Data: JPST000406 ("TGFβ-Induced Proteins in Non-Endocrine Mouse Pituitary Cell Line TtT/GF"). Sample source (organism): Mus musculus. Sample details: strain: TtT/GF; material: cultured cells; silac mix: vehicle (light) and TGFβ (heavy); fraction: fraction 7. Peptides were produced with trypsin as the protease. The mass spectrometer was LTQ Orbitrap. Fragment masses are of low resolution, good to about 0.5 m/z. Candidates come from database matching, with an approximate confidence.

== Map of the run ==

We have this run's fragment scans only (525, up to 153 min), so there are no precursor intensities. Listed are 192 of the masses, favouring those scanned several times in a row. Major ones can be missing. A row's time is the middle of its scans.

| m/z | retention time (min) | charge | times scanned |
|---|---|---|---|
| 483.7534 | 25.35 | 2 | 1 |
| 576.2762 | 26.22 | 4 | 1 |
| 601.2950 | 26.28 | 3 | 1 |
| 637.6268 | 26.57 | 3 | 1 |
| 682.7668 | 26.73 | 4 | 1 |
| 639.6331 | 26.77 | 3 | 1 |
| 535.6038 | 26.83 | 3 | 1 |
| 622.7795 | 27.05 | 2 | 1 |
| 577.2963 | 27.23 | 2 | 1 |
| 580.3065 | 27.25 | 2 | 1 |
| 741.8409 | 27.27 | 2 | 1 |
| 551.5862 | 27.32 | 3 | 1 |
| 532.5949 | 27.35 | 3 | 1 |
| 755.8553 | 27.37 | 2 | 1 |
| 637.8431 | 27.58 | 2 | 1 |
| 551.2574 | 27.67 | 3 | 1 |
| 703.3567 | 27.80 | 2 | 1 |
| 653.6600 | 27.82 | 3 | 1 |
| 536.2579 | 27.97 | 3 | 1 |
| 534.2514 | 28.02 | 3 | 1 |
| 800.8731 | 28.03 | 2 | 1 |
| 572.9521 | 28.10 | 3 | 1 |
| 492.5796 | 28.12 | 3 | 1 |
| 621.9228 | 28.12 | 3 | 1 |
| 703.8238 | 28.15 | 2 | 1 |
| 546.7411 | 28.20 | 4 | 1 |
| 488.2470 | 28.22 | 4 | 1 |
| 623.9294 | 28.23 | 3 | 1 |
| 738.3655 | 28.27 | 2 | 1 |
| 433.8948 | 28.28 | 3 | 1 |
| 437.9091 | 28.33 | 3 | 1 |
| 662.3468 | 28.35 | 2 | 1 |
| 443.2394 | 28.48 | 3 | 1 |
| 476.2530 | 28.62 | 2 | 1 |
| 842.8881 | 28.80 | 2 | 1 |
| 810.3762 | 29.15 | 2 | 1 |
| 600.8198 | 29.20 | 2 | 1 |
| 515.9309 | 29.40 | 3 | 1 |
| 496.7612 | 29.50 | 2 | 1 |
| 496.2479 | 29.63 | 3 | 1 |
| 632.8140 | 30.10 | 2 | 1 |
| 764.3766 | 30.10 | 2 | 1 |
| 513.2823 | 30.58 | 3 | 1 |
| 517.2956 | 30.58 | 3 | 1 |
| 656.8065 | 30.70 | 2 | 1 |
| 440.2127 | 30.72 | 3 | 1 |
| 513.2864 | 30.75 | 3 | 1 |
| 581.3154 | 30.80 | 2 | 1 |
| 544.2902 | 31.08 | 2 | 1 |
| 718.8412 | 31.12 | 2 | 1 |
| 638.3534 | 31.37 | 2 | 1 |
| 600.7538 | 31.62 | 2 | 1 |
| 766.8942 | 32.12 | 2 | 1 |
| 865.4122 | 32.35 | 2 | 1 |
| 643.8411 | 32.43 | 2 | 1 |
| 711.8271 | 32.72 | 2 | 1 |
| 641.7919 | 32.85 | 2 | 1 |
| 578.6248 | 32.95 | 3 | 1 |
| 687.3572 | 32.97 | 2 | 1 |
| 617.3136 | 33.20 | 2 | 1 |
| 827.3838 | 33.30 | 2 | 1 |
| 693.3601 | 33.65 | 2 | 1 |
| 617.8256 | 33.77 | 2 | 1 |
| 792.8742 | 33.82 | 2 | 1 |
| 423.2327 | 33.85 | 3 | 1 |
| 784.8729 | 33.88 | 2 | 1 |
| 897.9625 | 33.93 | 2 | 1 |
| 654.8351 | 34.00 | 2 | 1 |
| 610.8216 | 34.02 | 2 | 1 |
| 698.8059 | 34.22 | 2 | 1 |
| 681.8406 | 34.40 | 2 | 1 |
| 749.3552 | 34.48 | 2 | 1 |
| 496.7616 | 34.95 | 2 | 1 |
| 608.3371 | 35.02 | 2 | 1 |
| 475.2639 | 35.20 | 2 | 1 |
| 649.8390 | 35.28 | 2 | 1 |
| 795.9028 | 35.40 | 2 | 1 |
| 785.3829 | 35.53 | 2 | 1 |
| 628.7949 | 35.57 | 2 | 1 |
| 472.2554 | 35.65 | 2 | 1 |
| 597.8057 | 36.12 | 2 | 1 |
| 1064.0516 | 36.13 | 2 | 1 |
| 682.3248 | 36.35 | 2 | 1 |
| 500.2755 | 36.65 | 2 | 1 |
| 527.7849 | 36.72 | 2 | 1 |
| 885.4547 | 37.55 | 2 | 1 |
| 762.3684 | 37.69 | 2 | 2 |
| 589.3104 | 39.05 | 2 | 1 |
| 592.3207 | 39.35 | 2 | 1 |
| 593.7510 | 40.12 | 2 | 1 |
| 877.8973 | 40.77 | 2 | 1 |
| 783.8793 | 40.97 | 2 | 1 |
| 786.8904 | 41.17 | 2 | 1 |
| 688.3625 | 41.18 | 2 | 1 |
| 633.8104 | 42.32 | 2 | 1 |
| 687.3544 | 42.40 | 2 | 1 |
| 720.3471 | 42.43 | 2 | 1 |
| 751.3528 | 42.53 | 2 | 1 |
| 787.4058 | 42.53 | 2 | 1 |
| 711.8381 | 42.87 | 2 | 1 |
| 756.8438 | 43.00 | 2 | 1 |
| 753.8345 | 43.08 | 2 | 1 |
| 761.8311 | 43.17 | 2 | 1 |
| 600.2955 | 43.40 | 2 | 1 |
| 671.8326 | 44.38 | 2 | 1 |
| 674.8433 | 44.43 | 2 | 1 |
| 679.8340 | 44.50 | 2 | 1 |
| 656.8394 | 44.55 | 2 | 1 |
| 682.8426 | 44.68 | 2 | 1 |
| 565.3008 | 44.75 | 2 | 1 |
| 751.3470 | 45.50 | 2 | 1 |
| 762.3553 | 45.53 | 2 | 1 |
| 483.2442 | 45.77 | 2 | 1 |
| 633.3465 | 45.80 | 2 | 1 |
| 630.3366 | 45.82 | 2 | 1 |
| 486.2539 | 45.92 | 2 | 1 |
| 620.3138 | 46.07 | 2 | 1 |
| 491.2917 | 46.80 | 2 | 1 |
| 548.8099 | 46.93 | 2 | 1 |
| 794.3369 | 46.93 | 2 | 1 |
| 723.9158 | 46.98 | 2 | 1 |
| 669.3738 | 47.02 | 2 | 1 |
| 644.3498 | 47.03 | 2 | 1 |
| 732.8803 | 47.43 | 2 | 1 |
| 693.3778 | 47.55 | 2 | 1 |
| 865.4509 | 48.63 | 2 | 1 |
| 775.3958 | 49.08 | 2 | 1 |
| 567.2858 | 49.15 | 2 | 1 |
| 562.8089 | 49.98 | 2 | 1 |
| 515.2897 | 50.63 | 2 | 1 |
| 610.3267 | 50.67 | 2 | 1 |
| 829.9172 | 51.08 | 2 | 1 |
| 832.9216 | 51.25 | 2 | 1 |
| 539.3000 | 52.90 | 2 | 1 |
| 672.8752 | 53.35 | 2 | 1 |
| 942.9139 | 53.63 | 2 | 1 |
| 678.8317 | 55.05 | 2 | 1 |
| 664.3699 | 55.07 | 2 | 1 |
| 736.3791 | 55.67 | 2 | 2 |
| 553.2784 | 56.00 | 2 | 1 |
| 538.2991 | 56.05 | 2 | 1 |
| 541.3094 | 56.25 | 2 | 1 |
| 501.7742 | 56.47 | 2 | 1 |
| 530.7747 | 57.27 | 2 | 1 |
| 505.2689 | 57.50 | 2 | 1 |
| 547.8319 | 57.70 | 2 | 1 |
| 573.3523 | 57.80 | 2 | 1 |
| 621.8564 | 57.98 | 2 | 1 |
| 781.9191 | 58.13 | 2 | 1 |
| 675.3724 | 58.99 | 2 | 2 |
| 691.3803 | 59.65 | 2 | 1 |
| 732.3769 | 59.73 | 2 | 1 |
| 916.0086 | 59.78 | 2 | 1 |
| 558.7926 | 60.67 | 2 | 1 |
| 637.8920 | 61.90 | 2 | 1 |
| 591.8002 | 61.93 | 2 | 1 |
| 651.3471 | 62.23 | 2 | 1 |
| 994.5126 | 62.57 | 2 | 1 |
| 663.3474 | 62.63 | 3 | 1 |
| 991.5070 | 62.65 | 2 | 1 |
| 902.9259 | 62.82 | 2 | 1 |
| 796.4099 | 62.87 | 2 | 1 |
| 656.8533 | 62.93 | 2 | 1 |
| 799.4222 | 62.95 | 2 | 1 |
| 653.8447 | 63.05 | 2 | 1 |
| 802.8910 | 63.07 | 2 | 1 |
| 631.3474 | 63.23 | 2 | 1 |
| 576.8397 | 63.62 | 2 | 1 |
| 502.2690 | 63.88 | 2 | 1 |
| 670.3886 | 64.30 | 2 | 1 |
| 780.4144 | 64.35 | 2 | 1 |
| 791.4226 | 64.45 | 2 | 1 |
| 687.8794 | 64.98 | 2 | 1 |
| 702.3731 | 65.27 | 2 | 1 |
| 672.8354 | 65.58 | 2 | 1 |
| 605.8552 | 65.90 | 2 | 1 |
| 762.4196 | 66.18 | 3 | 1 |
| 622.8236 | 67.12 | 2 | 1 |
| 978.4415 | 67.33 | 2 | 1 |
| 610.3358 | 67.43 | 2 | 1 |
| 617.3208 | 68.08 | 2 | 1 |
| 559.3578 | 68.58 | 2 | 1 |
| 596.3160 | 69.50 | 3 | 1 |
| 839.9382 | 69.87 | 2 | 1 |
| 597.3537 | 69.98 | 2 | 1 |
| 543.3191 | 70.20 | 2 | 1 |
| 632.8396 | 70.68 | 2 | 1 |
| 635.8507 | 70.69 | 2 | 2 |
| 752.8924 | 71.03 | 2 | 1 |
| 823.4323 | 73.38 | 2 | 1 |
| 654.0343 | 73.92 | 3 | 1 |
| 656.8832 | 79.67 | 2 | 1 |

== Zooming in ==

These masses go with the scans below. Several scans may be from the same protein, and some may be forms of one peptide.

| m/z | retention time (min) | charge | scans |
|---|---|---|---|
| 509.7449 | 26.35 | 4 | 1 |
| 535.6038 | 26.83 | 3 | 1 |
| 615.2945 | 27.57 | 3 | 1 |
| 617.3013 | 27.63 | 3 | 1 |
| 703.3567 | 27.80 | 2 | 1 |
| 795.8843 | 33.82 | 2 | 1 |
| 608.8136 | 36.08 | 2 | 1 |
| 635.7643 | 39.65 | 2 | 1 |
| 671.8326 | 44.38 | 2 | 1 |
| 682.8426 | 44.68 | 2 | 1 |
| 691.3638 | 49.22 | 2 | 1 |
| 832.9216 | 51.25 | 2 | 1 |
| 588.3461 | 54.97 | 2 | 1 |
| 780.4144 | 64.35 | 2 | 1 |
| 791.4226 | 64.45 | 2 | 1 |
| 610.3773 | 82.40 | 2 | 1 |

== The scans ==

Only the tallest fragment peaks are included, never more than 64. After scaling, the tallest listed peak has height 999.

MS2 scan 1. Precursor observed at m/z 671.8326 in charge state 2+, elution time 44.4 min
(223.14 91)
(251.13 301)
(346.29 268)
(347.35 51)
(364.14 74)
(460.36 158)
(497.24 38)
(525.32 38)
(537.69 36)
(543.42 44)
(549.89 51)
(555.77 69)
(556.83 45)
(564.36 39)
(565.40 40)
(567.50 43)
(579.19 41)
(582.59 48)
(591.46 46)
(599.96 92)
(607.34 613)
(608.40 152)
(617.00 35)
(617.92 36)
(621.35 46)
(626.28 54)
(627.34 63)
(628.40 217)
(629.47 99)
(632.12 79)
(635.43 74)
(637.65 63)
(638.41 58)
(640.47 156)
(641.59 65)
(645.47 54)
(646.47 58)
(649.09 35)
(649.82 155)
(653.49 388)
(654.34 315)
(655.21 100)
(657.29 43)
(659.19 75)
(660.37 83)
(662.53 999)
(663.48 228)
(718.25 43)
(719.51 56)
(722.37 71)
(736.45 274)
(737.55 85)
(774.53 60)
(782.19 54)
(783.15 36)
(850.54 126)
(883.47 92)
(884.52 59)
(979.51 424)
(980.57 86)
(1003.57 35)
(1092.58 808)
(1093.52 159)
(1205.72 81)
Possible sequences:
#1 HLIEQDFPGMR	0.99
Source protein: EH domain-containing protein 1 (Ehd1, Q9WVK4)
Assignments: 460.36 [y4] | 607.34 [y5] | 722.37 [y6] | 850.54 [y7] | 979.51 [y8] | 1092.58 [y9] | 1205.72 [y10] | 251.13 [b2] | 621.35 [b5] | 736.45 [b6] | 883.47 [b7] | 980.57 [b8] | 346.29 [b3-H2O] | 719.51 [b6-NH3] | 223.14 [a2] | 662.53 [prec-H2O 2+] | 608.40 [y5 isotope] | 737.55 [b6 isotope] | 884.52 [b7 isotope] | 1093.52 [y9 isotope]

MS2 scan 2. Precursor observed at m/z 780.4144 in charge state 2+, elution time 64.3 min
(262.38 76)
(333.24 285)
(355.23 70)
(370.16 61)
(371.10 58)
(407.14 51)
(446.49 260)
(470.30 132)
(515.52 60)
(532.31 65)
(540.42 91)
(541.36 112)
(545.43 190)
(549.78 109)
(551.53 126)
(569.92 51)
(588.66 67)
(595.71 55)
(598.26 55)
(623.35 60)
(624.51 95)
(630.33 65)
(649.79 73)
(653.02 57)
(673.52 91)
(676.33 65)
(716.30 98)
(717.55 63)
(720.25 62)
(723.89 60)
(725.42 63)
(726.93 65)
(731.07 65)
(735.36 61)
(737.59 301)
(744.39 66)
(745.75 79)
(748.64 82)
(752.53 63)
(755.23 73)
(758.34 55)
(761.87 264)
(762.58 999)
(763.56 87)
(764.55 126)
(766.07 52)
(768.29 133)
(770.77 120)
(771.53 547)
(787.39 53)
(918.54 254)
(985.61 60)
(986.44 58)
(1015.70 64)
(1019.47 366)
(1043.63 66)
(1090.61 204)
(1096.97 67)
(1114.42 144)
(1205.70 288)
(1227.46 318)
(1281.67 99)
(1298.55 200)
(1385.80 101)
Possible sequences:
#1 LAAVDATMNQVLASR	0.99
Source protein: a variant or close relative of Protein disulfide-isomerase A6 (Pdia6, Q922R8)
Assignments: 333.24 [y3] | 446.49 [y4] | 545.43 [y5] | 673.52 [y6] | 787.39 [y7] | 918.54 [y8] | 1019.47 [y9] | 1090.61 [y10] | 1205.70 [y11] | 653.02 [y12 2+] | 723.89 [y14 2+] | 355.23 [b4] | 470.30 [b5] | 541.36 [b6] | 1385.80 [b14] | 624.51 [b7-H2O] | 1281.67 [b13-NH3] | 771.53 [prec-H2O 2+]

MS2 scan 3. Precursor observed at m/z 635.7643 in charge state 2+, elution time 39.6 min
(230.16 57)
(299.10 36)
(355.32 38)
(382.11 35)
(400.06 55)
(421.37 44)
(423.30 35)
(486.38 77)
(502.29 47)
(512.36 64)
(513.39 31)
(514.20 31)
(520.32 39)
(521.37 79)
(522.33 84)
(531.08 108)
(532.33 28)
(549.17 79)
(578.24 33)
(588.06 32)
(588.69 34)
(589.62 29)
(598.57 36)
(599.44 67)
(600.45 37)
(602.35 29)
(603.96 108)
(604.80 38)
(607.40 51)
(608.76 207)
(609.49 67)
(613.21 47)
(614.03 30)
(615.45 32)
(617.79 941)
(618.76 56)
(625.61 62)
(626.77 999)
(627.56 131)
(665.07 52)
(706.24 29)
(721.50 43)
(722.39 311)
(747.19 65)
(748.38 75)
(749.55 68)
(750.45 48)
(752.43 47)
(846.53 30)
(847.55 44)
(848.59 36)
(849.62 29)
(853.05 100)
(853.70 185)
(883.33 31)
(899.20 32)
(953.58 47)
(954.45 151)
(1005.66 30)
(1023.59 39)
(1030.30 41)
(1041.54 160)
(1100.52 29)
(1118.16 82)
Possible sequences:
#1 DNSTMGYM(+15.99)MAK(+6.02)	0.80
#2 DNSTMGYMM(+15.99)AK(+6.02)	0.15
Source protein: Heat shock protein HSP 90-beta (Hsp90ab1, P11499)
Assignments, taking the likeliest candidate: 355.32 [y3] | 502.29 [y4] | 722.39 [y6] | 853.70 [y7] | 954.45 [y8] | 1041.54 [y9] | 230.16 [b2] | 549.17 [b5] | 1118.16 [b10] | 299.10 [b3-H2O] | 400.06 [b4-H2O] | 531.08 [b5-H2O] | 532.33 [b5-NH3] | 752.43 [b7-NH3] | 1030.30 [b9-NH3] | 1100.52 [b10-H2O] | 626.77 [prec-H2O 2+]

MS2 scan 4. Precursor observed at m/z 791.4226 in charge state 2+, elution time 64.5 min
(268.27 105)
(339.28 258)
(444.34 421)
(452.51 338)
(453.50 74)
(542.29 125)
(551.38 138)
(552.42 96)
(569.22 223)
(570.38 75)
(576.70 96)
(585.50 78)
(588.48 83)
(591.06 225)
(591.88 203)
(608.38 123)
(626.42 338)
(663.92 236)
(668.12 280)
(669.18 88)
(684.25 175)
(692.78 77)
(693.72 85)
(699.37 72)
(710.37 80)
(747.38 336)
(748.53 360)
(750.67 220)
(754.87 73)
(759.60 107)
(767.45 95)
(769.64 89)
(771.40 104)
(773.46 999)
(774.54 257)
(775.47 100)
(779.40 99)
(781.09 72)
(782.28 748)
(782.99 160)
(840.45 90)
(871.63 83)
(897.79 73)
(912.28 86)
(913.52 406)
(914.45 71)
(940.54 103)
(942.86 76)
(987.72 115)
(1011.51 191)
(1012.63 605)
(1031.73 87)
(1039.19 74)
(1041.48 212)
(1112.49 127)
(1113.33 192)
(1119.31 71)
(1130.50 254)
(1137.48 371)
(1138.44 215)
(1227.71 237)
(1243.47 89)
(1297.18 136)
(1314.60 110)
Against scan 2, this peptide measures about 22.02 Da heavier. Shifted by that mass, divided by the ion's charge: that scan's y8 to 940.54, y9 to 1041.48, y11 to 1227.71, y12 2+ to 663.92.
Possible sequences:
#1 LAAVDATM(+15.99)NQVLASR(+6.02)	0.99
Source protein: a variant or close relative of Protein disulfide-isomerase A6 (Pdia6, Q922R8)
Assignments: 268.27 [y2] | 339.28 [y3] | 452.51 [y4] | 551.38 [y5] | 940.54 [y8] | 1041.48 [y9] | 1227.71 [y11] | 663.92 [y12 2+] | 699.37 [y13 2+] | 1031.73 [b10] | 1130.50 [b11] | 1314.60 [b13] | 771.40 [b8-H2O] | 1112.49 [y10 or b11-H2O] | 782.28 [prec-H2O 2+] | 453.50 [y4 isotope]

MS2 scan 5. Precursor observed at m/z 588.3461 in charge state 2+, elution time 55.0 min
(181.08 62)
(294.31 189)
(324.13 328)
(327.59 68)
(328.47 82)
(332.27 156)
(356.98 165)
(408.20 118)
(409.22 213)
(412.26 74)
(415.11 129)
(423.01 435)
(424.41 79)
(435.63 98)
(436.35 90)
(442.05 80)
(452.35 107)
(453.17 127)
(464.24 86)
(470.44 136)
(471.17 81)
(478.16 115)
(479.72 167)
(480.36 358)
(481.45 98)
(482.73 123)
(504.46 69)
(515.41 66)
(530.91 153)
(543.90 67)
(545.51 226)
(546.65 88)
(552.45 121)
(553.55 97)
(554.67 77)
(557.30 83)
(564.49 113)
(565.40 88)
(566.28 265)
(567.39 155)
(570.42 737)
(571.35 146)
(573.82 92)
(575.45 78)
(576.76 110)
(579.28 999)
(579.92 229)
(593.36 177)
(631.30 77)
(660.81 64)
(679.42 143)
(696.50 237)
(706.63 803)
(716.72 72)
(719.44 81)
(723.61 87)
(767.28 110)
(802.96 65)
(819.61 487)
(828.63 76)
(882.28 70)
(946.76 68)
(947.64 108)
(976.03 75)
Possible sequences:
#1 NGGQILIADLR(+6.02)	0.99
Source protein: Protein SEC13 homolog (Sec13, Q9D1M0)
Assignments: 181.08 [y1] | 294.31 [y2] | 409.22 [y3] | 480.36 [y4] | 593.36 [y5] | 706.63 [y6] | 819.61 [y7] | 947.64 [y8] | 356.98 [b4] | 470.44 [b5] | 696.50 [b7] | 575.45 [y5-H2O] | 452.35 [b5-H2O] | 566.28 [b6-NH3] | 679.42 [b7-NH3] | 579.28 [prec-H2O 2+] | 481.45 [y4 isotope]

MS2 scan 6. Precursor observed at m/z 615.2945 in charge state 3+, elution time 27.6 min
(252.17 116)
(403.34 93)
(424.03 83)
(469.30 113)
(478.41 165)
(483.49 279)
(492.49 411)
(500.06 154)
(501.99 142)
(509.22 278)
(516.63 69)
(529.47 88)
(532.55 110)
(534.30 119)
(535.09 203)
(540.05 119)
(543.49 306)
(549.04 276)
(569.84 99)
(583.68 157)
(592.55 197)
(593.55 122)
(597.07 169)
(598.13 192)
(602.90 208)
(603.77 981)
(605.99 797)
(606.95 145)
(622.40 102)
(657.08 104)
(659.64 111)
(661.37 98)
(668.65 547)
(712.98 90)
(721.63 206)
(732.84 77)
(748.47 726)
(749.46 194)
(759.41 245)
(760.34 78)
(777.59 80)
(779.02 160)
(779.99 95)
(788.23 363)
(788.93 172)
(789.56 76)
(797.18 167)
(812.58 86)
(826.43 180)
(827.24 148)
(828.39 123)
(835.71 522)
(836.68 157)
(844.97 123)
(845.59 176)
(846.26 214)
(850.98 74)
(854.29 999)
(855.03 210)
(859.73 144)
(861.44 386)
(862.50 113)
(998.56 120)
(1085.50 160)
Possible sequences:
#1 HNQELHSHLSEEIDR	0.99
Source protein: TRIO and F-actin-binding protein (Triobp, Q99KW3)
Assignments: 403.34 [y3] | 661.37 [y5] | 748.47 [y6] | 861.44 [y7] | 998.56 [y8] | 500.06 [y8 2+] | 1085.50 [y9] | 543.49 [y9 2+] | 668.65 [y11 2+] | 732.84 [y12 2+] | 797.18 [y13 2+] | 854.29 [y14 2+] | 569.84 [y14 3+] | 252.17 [b2] | 509.22 [b4] | 622.40 [b5] | 759.41 [b6] | 846.26 [b7] | 424.03 [b7 2+] | 492.49 [b8 2+] | 549.04 [b9 2+] | 592.55 [b10 2+] | 657.08 [b11 2+] | 721.63 [b12 2+] | 835.71 [b14 2+] | 749.46 [y6 isotope] | 760.34 [b6 isotope] | 862.50 [y7 isotope]

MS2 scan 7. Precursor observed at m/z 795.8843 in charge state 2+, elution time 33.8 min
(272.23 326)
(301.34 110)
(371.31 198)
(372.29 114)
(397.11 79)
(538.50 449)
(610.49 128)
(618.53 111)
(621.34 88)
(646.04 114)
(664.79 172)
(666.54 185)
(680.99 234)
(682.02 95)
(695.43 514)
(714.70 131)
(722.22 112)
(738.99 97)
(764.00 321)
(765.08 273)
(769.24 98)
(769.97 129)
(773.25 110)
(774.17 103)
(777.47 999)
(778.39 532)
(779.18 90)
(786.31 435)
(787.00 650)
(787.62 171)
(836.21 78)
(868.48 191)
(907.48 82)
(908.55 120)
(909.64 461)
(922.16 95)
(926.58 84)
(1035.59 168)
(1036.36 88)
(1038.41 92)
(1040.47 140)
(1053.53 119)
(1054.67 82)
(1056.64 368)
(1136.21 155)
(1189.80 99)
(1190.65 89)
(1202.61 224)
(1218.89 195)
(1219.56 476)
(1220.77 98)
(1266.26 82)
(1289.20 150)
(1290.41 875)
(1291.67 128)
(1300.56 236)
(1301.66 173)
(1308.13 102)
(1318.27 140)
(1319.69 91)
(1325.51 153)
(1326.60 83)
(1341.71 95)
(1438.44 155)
Possible sequences:
#1 NSVAYM(+15.99)DQQTGNLK(+6.02)	0.90
Source protein: Collagen alpha-1(I) chain (Col1a1, P11087)
Assignments: 538.50 [y5] | 666.54 [y6] | 909.64 [y8] | 1056.64 [y9] | 1219.56 [y10] | 610.49 [y10 2+] | 646.04 [y11 2+] | 695.43 [y12 2+] | 738.99 [y13 2+] | 301.34 [b3] | 372.29 [b4] | 1053.53 [b9] | 907.48 [b8-H2O] | 908.55 [b8-NH3] | 1035.59 [b9-H2O] | 787.00 [prec-H2O 2+] | 1054.67 [b9 isotope]

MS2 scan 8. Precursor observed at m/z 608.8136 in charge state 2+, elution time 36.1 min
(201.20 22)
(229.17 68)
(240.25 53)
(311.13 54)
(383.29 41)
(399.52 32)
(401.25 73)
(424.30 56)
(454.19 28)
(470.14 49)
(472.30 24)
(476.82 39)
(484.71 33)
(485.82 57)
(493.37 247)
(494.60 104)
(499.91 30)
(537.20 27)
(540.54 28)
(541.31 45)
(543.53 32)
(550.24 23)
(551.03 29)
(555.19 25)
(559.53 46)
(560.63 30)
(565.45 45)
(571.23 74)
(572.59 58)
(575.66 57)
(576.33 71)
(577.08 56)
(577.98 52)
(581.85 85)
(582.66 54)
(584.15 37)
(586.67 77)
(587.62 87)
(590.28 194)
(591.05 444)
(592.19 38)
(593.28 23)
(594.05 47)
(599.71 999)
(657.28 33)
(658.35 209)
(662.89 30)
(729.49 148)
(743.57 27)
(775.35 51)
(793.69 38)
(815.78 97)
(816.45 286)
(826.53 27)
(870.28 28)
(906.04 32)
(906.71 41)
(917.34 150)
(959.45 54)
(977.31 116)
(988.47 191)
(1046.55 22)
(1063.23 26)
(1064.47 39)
Possible sequences:
#1 IDATSASM(+15.99)LASK(+6.02)	0.99
Source protein: Protein disulfide-isomerase A4 (Pdia4, P08003)
Assignments: 240.25 [y2] | 311.13 [y3] | 424.30 [y4] | 571.23 [y5] | 658.35 [y6] | 729.49 [y7] | 816.45 [y8] | 917.34 [y9] | 988.47 [y10] | 229.17 [b2] | 401.25 [b4] | 977.31 [b10] | 1064.47 [b11] | 383.29 [b4-H2O] | 470.14 [b5-H2O] | 541.31 [b6-H2O] | 775.35 [b8-H2O] | 959.45 [b10-H2O] | 1046.55 [b11-H2O] | 201.20 [a2] | 599.71 [prec-H2O 2+]

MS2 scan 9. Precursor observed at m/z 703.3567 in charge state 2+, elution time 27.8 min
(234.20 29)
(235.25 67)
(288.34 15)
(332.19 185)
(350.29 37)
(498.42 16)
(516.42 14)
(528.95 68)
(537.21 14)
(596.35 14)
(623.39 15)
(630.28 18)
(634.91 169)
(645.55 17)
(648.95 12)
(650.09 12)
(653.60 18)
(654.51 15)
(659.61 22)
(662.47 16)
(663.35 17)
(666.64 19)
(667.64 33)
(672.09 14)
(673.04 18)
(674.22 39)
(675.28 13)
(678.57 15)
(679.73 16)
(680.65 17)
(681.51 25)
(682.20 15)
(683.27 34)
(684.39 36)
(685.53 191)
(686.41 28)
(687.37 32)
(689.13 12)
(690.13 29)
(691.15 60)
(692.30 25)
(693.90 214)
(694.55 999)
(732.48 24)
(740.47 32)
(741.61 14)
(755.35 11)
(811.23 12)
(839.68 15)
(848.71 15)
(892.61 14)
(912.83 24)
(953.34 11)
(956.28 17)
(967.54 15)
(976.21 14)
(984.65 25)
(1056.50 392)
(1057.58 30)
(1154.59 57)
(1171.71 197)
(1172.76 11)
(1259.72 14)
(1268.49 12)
Possible sequences:
#1 HPDPQVSEQQLK	0.99
Source protein: Pro-interleukin-16 (Il16, O54824)
Assignments: 732.48 [y6] | 1056.50 [y9] | 528.95 [y9 2+] | 1171.71 [y10] | 634.91 [y11 2+] | 235.25 [b2] | 350.29 [b3] | 674.22 [b6] | 1154.59 [y10-NH3] | 332.19 [b3-H2O] | 694.55 [prec-H2O 2+] | 675.28 [b6 isotope] | 1057.58 [y9 isotope] | 1172.76 [y10 isotope]

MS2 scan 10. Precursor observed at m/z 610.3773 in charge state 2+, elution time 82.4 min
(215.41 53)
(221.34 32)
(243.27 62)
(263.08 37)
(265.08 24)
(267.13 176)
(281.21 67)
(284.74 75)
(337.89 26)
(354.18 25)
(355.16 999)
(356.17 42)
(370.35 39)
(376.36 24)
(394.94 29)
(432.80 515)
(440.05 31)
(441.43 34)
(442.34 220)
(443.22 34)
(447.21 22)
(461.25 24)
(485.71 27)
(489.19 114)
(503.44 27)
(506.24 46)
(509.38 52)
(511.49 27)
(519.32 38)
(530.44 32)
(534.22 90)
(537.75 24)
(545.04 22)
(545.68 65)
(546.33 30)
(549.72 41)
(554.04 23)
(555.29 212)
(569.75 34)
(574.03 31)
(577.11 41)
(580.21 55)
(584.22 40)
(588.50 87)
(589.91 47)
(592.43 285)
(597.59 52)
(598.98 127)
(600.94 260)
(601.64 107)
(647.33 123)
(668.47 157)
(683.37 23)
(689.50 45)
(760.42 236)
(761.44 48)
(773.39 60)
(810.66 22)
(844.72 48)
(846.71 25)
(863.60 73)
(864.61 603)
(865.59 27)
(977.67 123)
Possible sequences:
#1 ELLPVLISAMK(+6.02)	0.99
Source protein: Vinculin (Vcl, Q64727)
Assignments: 355.16 [y3] | 442.34 [y4] | 555.29 [y5] | 668.47 [y6] | 864.61 [y8] | 432.80 [y8 2+] | 977.67 [y9] | 489.19 [y9 2+] | 243.27 [b2] | 267.13 [y2-NH3] | 534.22 [b5-H2O] | 647.33 [b6-H2O] | 760.42 [b7-H2O] | 601.64 [prec-H2O 2+] | 443.22 [y4 isotope] | 761.44 [b7-H2O isotope]

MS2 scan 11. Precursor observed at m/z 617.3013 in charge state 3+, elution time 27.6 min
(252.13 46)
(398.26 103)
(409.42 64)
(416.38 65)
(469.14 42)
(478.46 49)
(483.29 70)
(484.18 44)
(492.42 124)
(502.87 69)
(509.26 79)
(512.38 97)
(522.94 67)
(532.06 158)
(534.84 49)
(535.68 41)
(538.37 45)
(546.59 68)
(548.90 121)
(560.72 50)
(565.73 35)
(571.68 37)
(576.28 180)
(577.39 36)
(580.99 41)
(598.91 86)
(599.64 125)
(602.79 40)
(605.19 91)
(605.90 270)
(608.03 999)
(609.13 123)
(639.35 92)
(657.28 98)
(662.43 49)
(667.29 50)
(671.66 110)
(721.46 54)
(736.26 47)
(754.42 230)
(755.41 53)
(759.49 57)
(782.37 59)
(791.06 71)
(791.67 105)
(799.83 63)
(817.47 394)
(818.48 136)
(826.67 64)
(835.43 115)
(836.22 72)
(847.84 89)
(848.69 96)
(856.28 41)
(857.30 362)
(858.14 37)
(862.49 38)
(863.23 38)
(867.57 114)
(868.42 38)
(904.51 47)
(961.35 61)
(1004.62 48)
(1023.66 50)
Against scan 6, this peptide measures about 6.02 Da heavier. The peaks in common include that scan's b2, b4, b6, b8 2+, b9 2+, b11 2+, b12 2+ and b14 2+. Moved by the same mass: that scan's y3 to 409.42, y5 to 667.29, y6 to 754.42, y7 to 867.57, y8 to 1004.62.
Possible sequences:
#1 HNQELHSHLSEEIDR(+6.02)	0.99
Source protein: TRIO and F-actin-binding protein (Triobp, Q99KW3)
Assignments: 409.42 [y3] | 538.37 [y4] | 667.29 [y5] | 754.42 [y6] | 867.57 [y7] | 1004.62 [y8] | 502.87 [y8 2+] | 671.66 [y11 2+] | 857.30 [y14 2+] | 252.13 [b2] | 509.26 [b4] | 759.49 [b6] | 492.42 [b8 2+] | 548.90 [b9 2+] | 657.28 [b11 2+] | 721.46 [b12 2+] | 835.43 [b14 2+] | 605.90 [y10-H2O 2+] | 755.41 [y6 isotope] | 868.42 [y7 isotope]

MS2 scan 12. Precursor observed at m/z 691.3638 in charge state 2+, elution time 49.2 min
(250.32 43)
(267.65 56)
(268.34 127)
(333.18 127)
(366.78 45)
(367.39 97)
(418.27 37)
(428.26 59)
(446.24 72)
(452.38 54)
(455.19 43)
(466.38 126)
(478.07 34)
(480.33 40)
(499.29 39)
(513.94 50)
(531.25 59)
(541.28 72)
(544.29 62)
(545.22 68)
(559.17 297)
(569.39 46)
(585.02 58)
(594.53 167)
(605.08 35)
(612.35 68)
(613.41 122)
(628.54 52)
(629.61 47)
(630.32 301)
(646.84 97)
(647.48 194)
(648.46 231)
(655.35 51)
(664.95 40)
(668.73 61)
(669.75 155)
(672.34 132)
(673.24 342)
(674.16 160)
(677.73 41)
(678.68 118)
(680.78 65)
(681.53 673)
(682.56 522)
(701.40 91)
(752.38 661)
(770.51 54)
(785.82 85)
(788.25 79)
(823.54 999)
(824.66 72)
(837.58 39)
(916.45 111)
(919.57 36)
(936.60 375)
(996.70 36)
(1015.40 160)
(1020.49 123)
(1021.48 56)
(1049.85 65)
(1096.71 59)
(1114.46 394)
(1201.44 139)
Possible sequences:
#1 C(+57.02)GDLLAASQVVSR(+6.02)	0.99
Source protein: Nuclear pore complex protein Nup93 (Nup93, Q8BJ71)
Assignments: 268.34 [y2] | 367.39 [y3] | 466.38 [y4] | 594.53 [y5] | 681.53 [y6] | 752.38 [y7] | 823.54 [y8] | 936.60 [y9] | 1049.85 [y10] | 333.18 [b3] | 446.24 [b4] | 559.17 [b5] | 630.32 [b6] | 701.40 [b7] | 788.25 [b8] | 916.45 [b9] | 1015.40 [b10] | 1114.46 [b11] | 1201.44 [b12] | 250.32 [y2-H2O] | 919.57 [y9-NH3] | 428.26 [b4-H2O] | 541.28 [b5-H2O] | 612.35 [b6-H2O] | 770.51 [b8-H2O] | 1096.71 [b11-H2O] | 418.27 [a4] | 531.25 [a5] | 824.66 [y8 isotope]

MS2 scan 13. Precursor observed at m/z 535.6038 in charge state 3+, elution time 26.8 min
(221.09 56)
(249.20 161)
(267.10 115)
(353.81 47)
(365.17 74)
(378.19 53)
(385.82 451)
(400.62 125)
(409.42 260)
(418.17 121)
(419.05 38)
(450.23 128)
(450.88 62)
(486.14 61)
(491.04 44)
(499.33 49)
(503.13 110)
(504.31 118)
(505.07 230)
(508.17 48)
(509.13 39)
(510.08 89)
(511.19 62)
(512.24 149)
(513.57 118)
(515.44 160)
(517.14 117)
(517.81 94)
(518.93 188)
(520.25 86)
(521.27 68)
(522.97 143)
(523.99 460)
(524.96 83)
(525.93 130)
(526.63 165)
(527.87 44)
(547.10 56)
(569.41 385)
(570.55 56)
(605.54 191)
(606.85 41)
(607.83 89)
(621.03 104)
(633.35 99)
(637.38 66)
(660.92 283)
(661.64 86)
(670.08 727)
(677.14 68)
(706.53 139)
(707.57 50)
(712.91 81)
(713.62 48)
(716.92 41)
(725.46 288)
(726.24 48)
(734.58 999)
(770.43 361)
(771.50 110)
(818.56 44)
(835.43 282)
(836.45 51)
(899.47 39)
Possible sequences:
#1 HEER(+6.02)PDEHGFIAR(+6.02)	0.99
Source protein: Heat shock protein beta-6 (Hspb6, Q5EBG6)
Assignments: 512.24 [y4] | 569.41 [y5] | 706.53 [y6] | 353.81 [y6 2+] | 835.43 [y7] | 418.17 [y7 2+] | 523.99 [y9 2+] | 605.54 [y10 2+] | 670.08 [y11 2+] | 734.58 [y12 2+] | 267.10 [b2] | 770.43 [b6] | 385.82 [b6 2+] | 899.47 [b7] | 450.23 [b7 2+] | 518.93 [b8 2+] | 621.03 [b10 2+] | 712.91 [b12 2+] | 249.20 [b2-H2O] | 378.19 [b3-H2O] | 637.38 [b5-H2O] | 570.55 [y5 isotope] | 707.57 [y6 isotope] | 771.50 [b6 isotope] | 836.45 [y7 isotope]

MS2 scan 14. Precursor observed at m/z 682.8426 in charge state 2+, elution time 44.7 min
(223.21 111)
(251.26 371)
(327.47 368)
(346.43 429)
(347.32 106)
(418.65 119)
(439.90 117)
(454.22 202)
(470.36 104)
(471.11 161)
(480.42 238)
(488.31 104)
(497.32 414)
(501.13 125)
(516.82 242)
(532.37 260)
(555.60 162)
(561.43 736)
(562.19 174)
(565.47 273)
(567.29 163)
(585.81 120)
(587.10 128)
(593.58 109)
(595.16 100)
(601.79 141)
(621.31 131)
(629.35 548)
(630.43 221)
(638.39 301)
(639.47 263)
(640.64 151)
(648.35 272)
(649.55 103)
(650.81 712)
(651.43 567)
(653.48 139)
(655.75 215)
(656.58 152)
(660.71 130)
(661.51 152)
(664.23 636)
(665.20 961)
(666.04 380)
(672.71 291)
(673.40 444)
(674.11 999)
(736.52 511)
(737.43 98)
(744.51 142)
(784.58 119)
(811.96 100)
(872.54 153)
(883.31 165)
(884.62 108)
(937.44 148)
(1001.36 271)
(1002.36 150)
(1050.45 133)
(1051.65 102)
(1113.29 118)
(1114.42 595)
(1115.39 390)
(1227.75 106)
Relative to scan 1, the neutral mass is about 22.02 Da heavier. The peaks in common include scan 1's b2, b5, b6 and b7. Moved by the same mass: that scan's y5 to 629.35, y6 to 744.51, y7 to 872.54, y8 to 1001.36, y9 to 1114.42.
Possible sequences:
#1 HLIEQDFPGM(+15.99)R(+6.02)	0.85
#2 HLIEQDFP(+15.99)GMR(+6.02)	0.15
Source protein: EH domain-containing protein 1 (Ehd1, Q9WVK4)
Assignments, taking the likeliest candidate: 629.35 [y5] | 744.51 [y6] | 872.54 [y7] | 1001.36 [y8] | 1114.42 [y9] | 1227.75 [y10] | 251.26 [b2] | 621.31 [b5] | 736.52 [b6] | 883.31 [b7] | 223.21 [a2] | 674.11 [prec-H2O 2+] | 630.43 [y5 isotope] | 737.43 [b6 isotope] | 1002.36 [y8 isotope] | 1115.39 [y9 isotope]

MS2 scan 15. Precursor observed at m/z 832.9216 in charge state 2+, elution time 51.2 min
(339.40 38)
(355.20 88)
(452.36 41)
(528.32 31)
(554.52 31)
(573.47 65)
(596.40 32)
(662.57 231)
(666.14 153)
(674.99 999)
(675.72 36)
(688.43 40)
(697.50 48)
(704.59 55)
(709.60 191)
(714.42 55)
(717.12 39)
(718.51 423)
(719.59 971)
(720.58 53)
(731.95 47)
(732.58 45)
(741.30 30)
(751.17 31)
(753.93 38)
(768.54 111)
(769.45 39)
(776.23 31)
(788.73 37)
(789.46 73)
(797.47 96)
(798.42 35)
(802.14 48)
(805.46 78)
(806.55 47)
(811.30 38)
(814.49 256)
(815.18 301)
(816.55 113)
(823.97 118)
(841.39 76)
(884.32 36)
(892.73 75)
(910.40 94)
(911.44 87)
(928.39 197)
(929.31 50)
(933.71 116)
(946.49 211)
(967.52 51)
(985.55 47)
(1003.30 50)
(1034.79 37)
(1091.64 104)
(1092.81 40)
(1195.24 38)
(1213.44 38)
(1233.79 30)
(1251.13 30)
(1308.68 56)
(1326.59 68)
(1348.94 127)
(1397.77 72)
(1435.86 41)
Possible sequences:
#1 NDSPC(+57.02)GTTIGPILASR(+6.02)	0.99
Source protein: Aspartyl aminopeptidase (Dnpep, Q9Z2W0)
Assignments: 339.40 [y3] | 452.36 [y4] | 662.57 [y6] | 719.59 [y7] | 933.71 [y9] | 1034.79 [y10] | 1091.64 [y11] | 1348.94 [y13] | 674.99 [y13 2+] | 1435.86 [y14] | 718.51 [y14 2+] | 946.49 [b9] | 1397.77 [b14] | 1233.79 [y12-H2O] | 666.14 [y13-H2O 2+] | 709.60 [y14-H2O 2+] | 714.42 [b7-H2O] | 928.39 [b9-H2O] | 985.55 [b10-H2O] | 1308.68 [b13-H2O] | 805.46 [a8] | 823.97 [prec-H2O 2+] | 720.58 [y7 isotope] | 929.31 [b9-H2O isotope] | 1092.81 [y11 isotope]

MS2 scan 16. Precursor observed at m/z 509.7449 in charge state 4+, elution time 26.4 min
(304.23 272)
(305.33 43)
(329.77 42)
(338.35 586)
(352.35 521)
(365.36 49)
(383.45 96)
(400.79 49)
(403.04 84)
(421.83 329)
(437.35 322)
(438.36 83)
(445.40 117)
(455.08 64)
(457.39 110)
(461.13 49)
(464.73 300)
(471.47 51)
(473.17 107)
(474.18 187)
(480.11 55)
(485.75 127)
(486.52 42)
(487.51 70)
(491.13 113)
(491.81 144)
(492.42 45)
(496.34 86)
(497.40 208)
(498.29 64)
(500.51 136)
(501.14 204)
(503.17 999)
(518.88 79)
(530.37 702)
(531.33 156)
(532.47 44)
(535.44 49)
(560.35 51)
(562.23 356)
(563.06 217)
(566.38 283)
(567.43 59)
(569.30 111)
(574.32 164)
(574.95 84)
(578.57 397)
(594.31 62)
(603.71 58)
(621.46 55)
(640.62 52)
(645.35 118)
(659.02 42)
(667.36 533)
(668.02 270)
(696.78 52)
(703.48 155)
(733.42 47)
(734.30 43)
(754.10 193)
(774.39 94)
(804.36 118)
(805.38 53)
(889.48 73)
Possible sequences:
#1 ARPSPGHPLPHDEDPEER	0.99
Source protein: RNA polymerase II-associated protein 1 (Rpap1, Q80TE0)
Assignments: 304.23 [y2] | 530.37 [y4] | 645.35 [y5] | 774.39 [y6] | 889.48 [y7] | 562.23 [y9 2+] | 667.36 [y11 2+] | 566.38 [b6] | 703.48 [b7] | 352.35 [b7 2+] | 457.39 [b9 2+] | 574.32 [b11 2+] | 383.45 [b11 3+] | 421.83 [b12 3+] | 464.73 [b13 3+] | 754.10 [b14 2+] | 503.17 [b14 3+] | 578.57 [b16 3+] | 492.42 [b5-NH3] | 445.40 [y7 2+ or y11 3+] | 531.33 [y4 isotope] | 567.43 [b6 isotope]

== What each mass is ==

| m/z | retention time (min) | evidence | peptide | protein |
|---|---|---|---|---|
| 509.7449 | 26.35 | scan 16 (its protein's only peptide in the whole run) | ARPSPGHPLPHDEDPEER | Rpap1 (rests on one peptide) |
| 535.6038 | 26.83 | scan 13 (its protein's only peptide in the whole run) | HEER(+6.02)PDEHGFIAR(+6.02) | Hspb6 (rests on one peptide) |
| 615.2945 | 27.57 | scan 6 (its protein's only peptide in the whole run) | HNQELHSHLSEEIDR | Triobp (rests on one peptide) |
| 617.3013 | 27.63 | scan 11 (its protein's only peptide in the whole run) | HNQELHSHLSEEIDR(+6.02) | Triobp (rests on one peptide) |
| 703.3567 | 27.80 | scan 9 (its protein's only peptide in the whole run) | HPDPQVSEQQLK | Il16 (rests on one peptide) |
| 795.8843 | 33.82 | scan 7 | NSVAYM(+15.99)DQQTGNLK(+6.02) | Col1a1 |
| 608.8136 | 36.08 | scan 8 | IDATSASM(+15.99)LASK(+6.02) | Pdia4 |
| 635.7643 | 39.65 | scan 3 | DNSTMGYM(+15.99)MAK(+6.02) (site uncertain) | Hsp90ab1 |
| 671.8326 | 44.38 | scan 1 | HLIEQDFPGMR | Ehd1 |
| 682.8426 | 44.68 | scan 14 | HLIEQDFPGM(+15.99)R(+6.02) (site uncertain) | Ehd1 |
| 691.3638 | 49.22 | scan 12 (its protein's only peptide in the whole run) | C(+57.02)GDLLAASQVVSR(+6.02) | Nup93 (rests on one peptide) |
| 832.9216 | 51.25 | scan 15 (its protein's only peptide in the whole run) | NDSPC(+57.02)GTTIGPILASR(+6.02) | Dnpep (rests on one peptide) |
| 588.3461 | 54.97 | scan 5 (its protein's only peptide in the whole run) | NGGQILIADLR(+6.02) | Sec13 (rests on one peptide) |
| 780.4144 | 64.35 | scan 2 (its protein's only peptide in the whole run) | LAAVDATMNQVLASR | a variant or close relative of Pdia6 (rests on one peptide) |
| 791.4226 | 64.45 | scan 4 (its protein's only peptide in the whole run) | LAAVDATM(+15.99)NQVLASR(+6.02) | a variant or close relative of Pdia6 (rests on one peptide) |
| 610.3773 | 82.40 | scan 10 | ELLPVLISAMK(+6.02) | Vcl |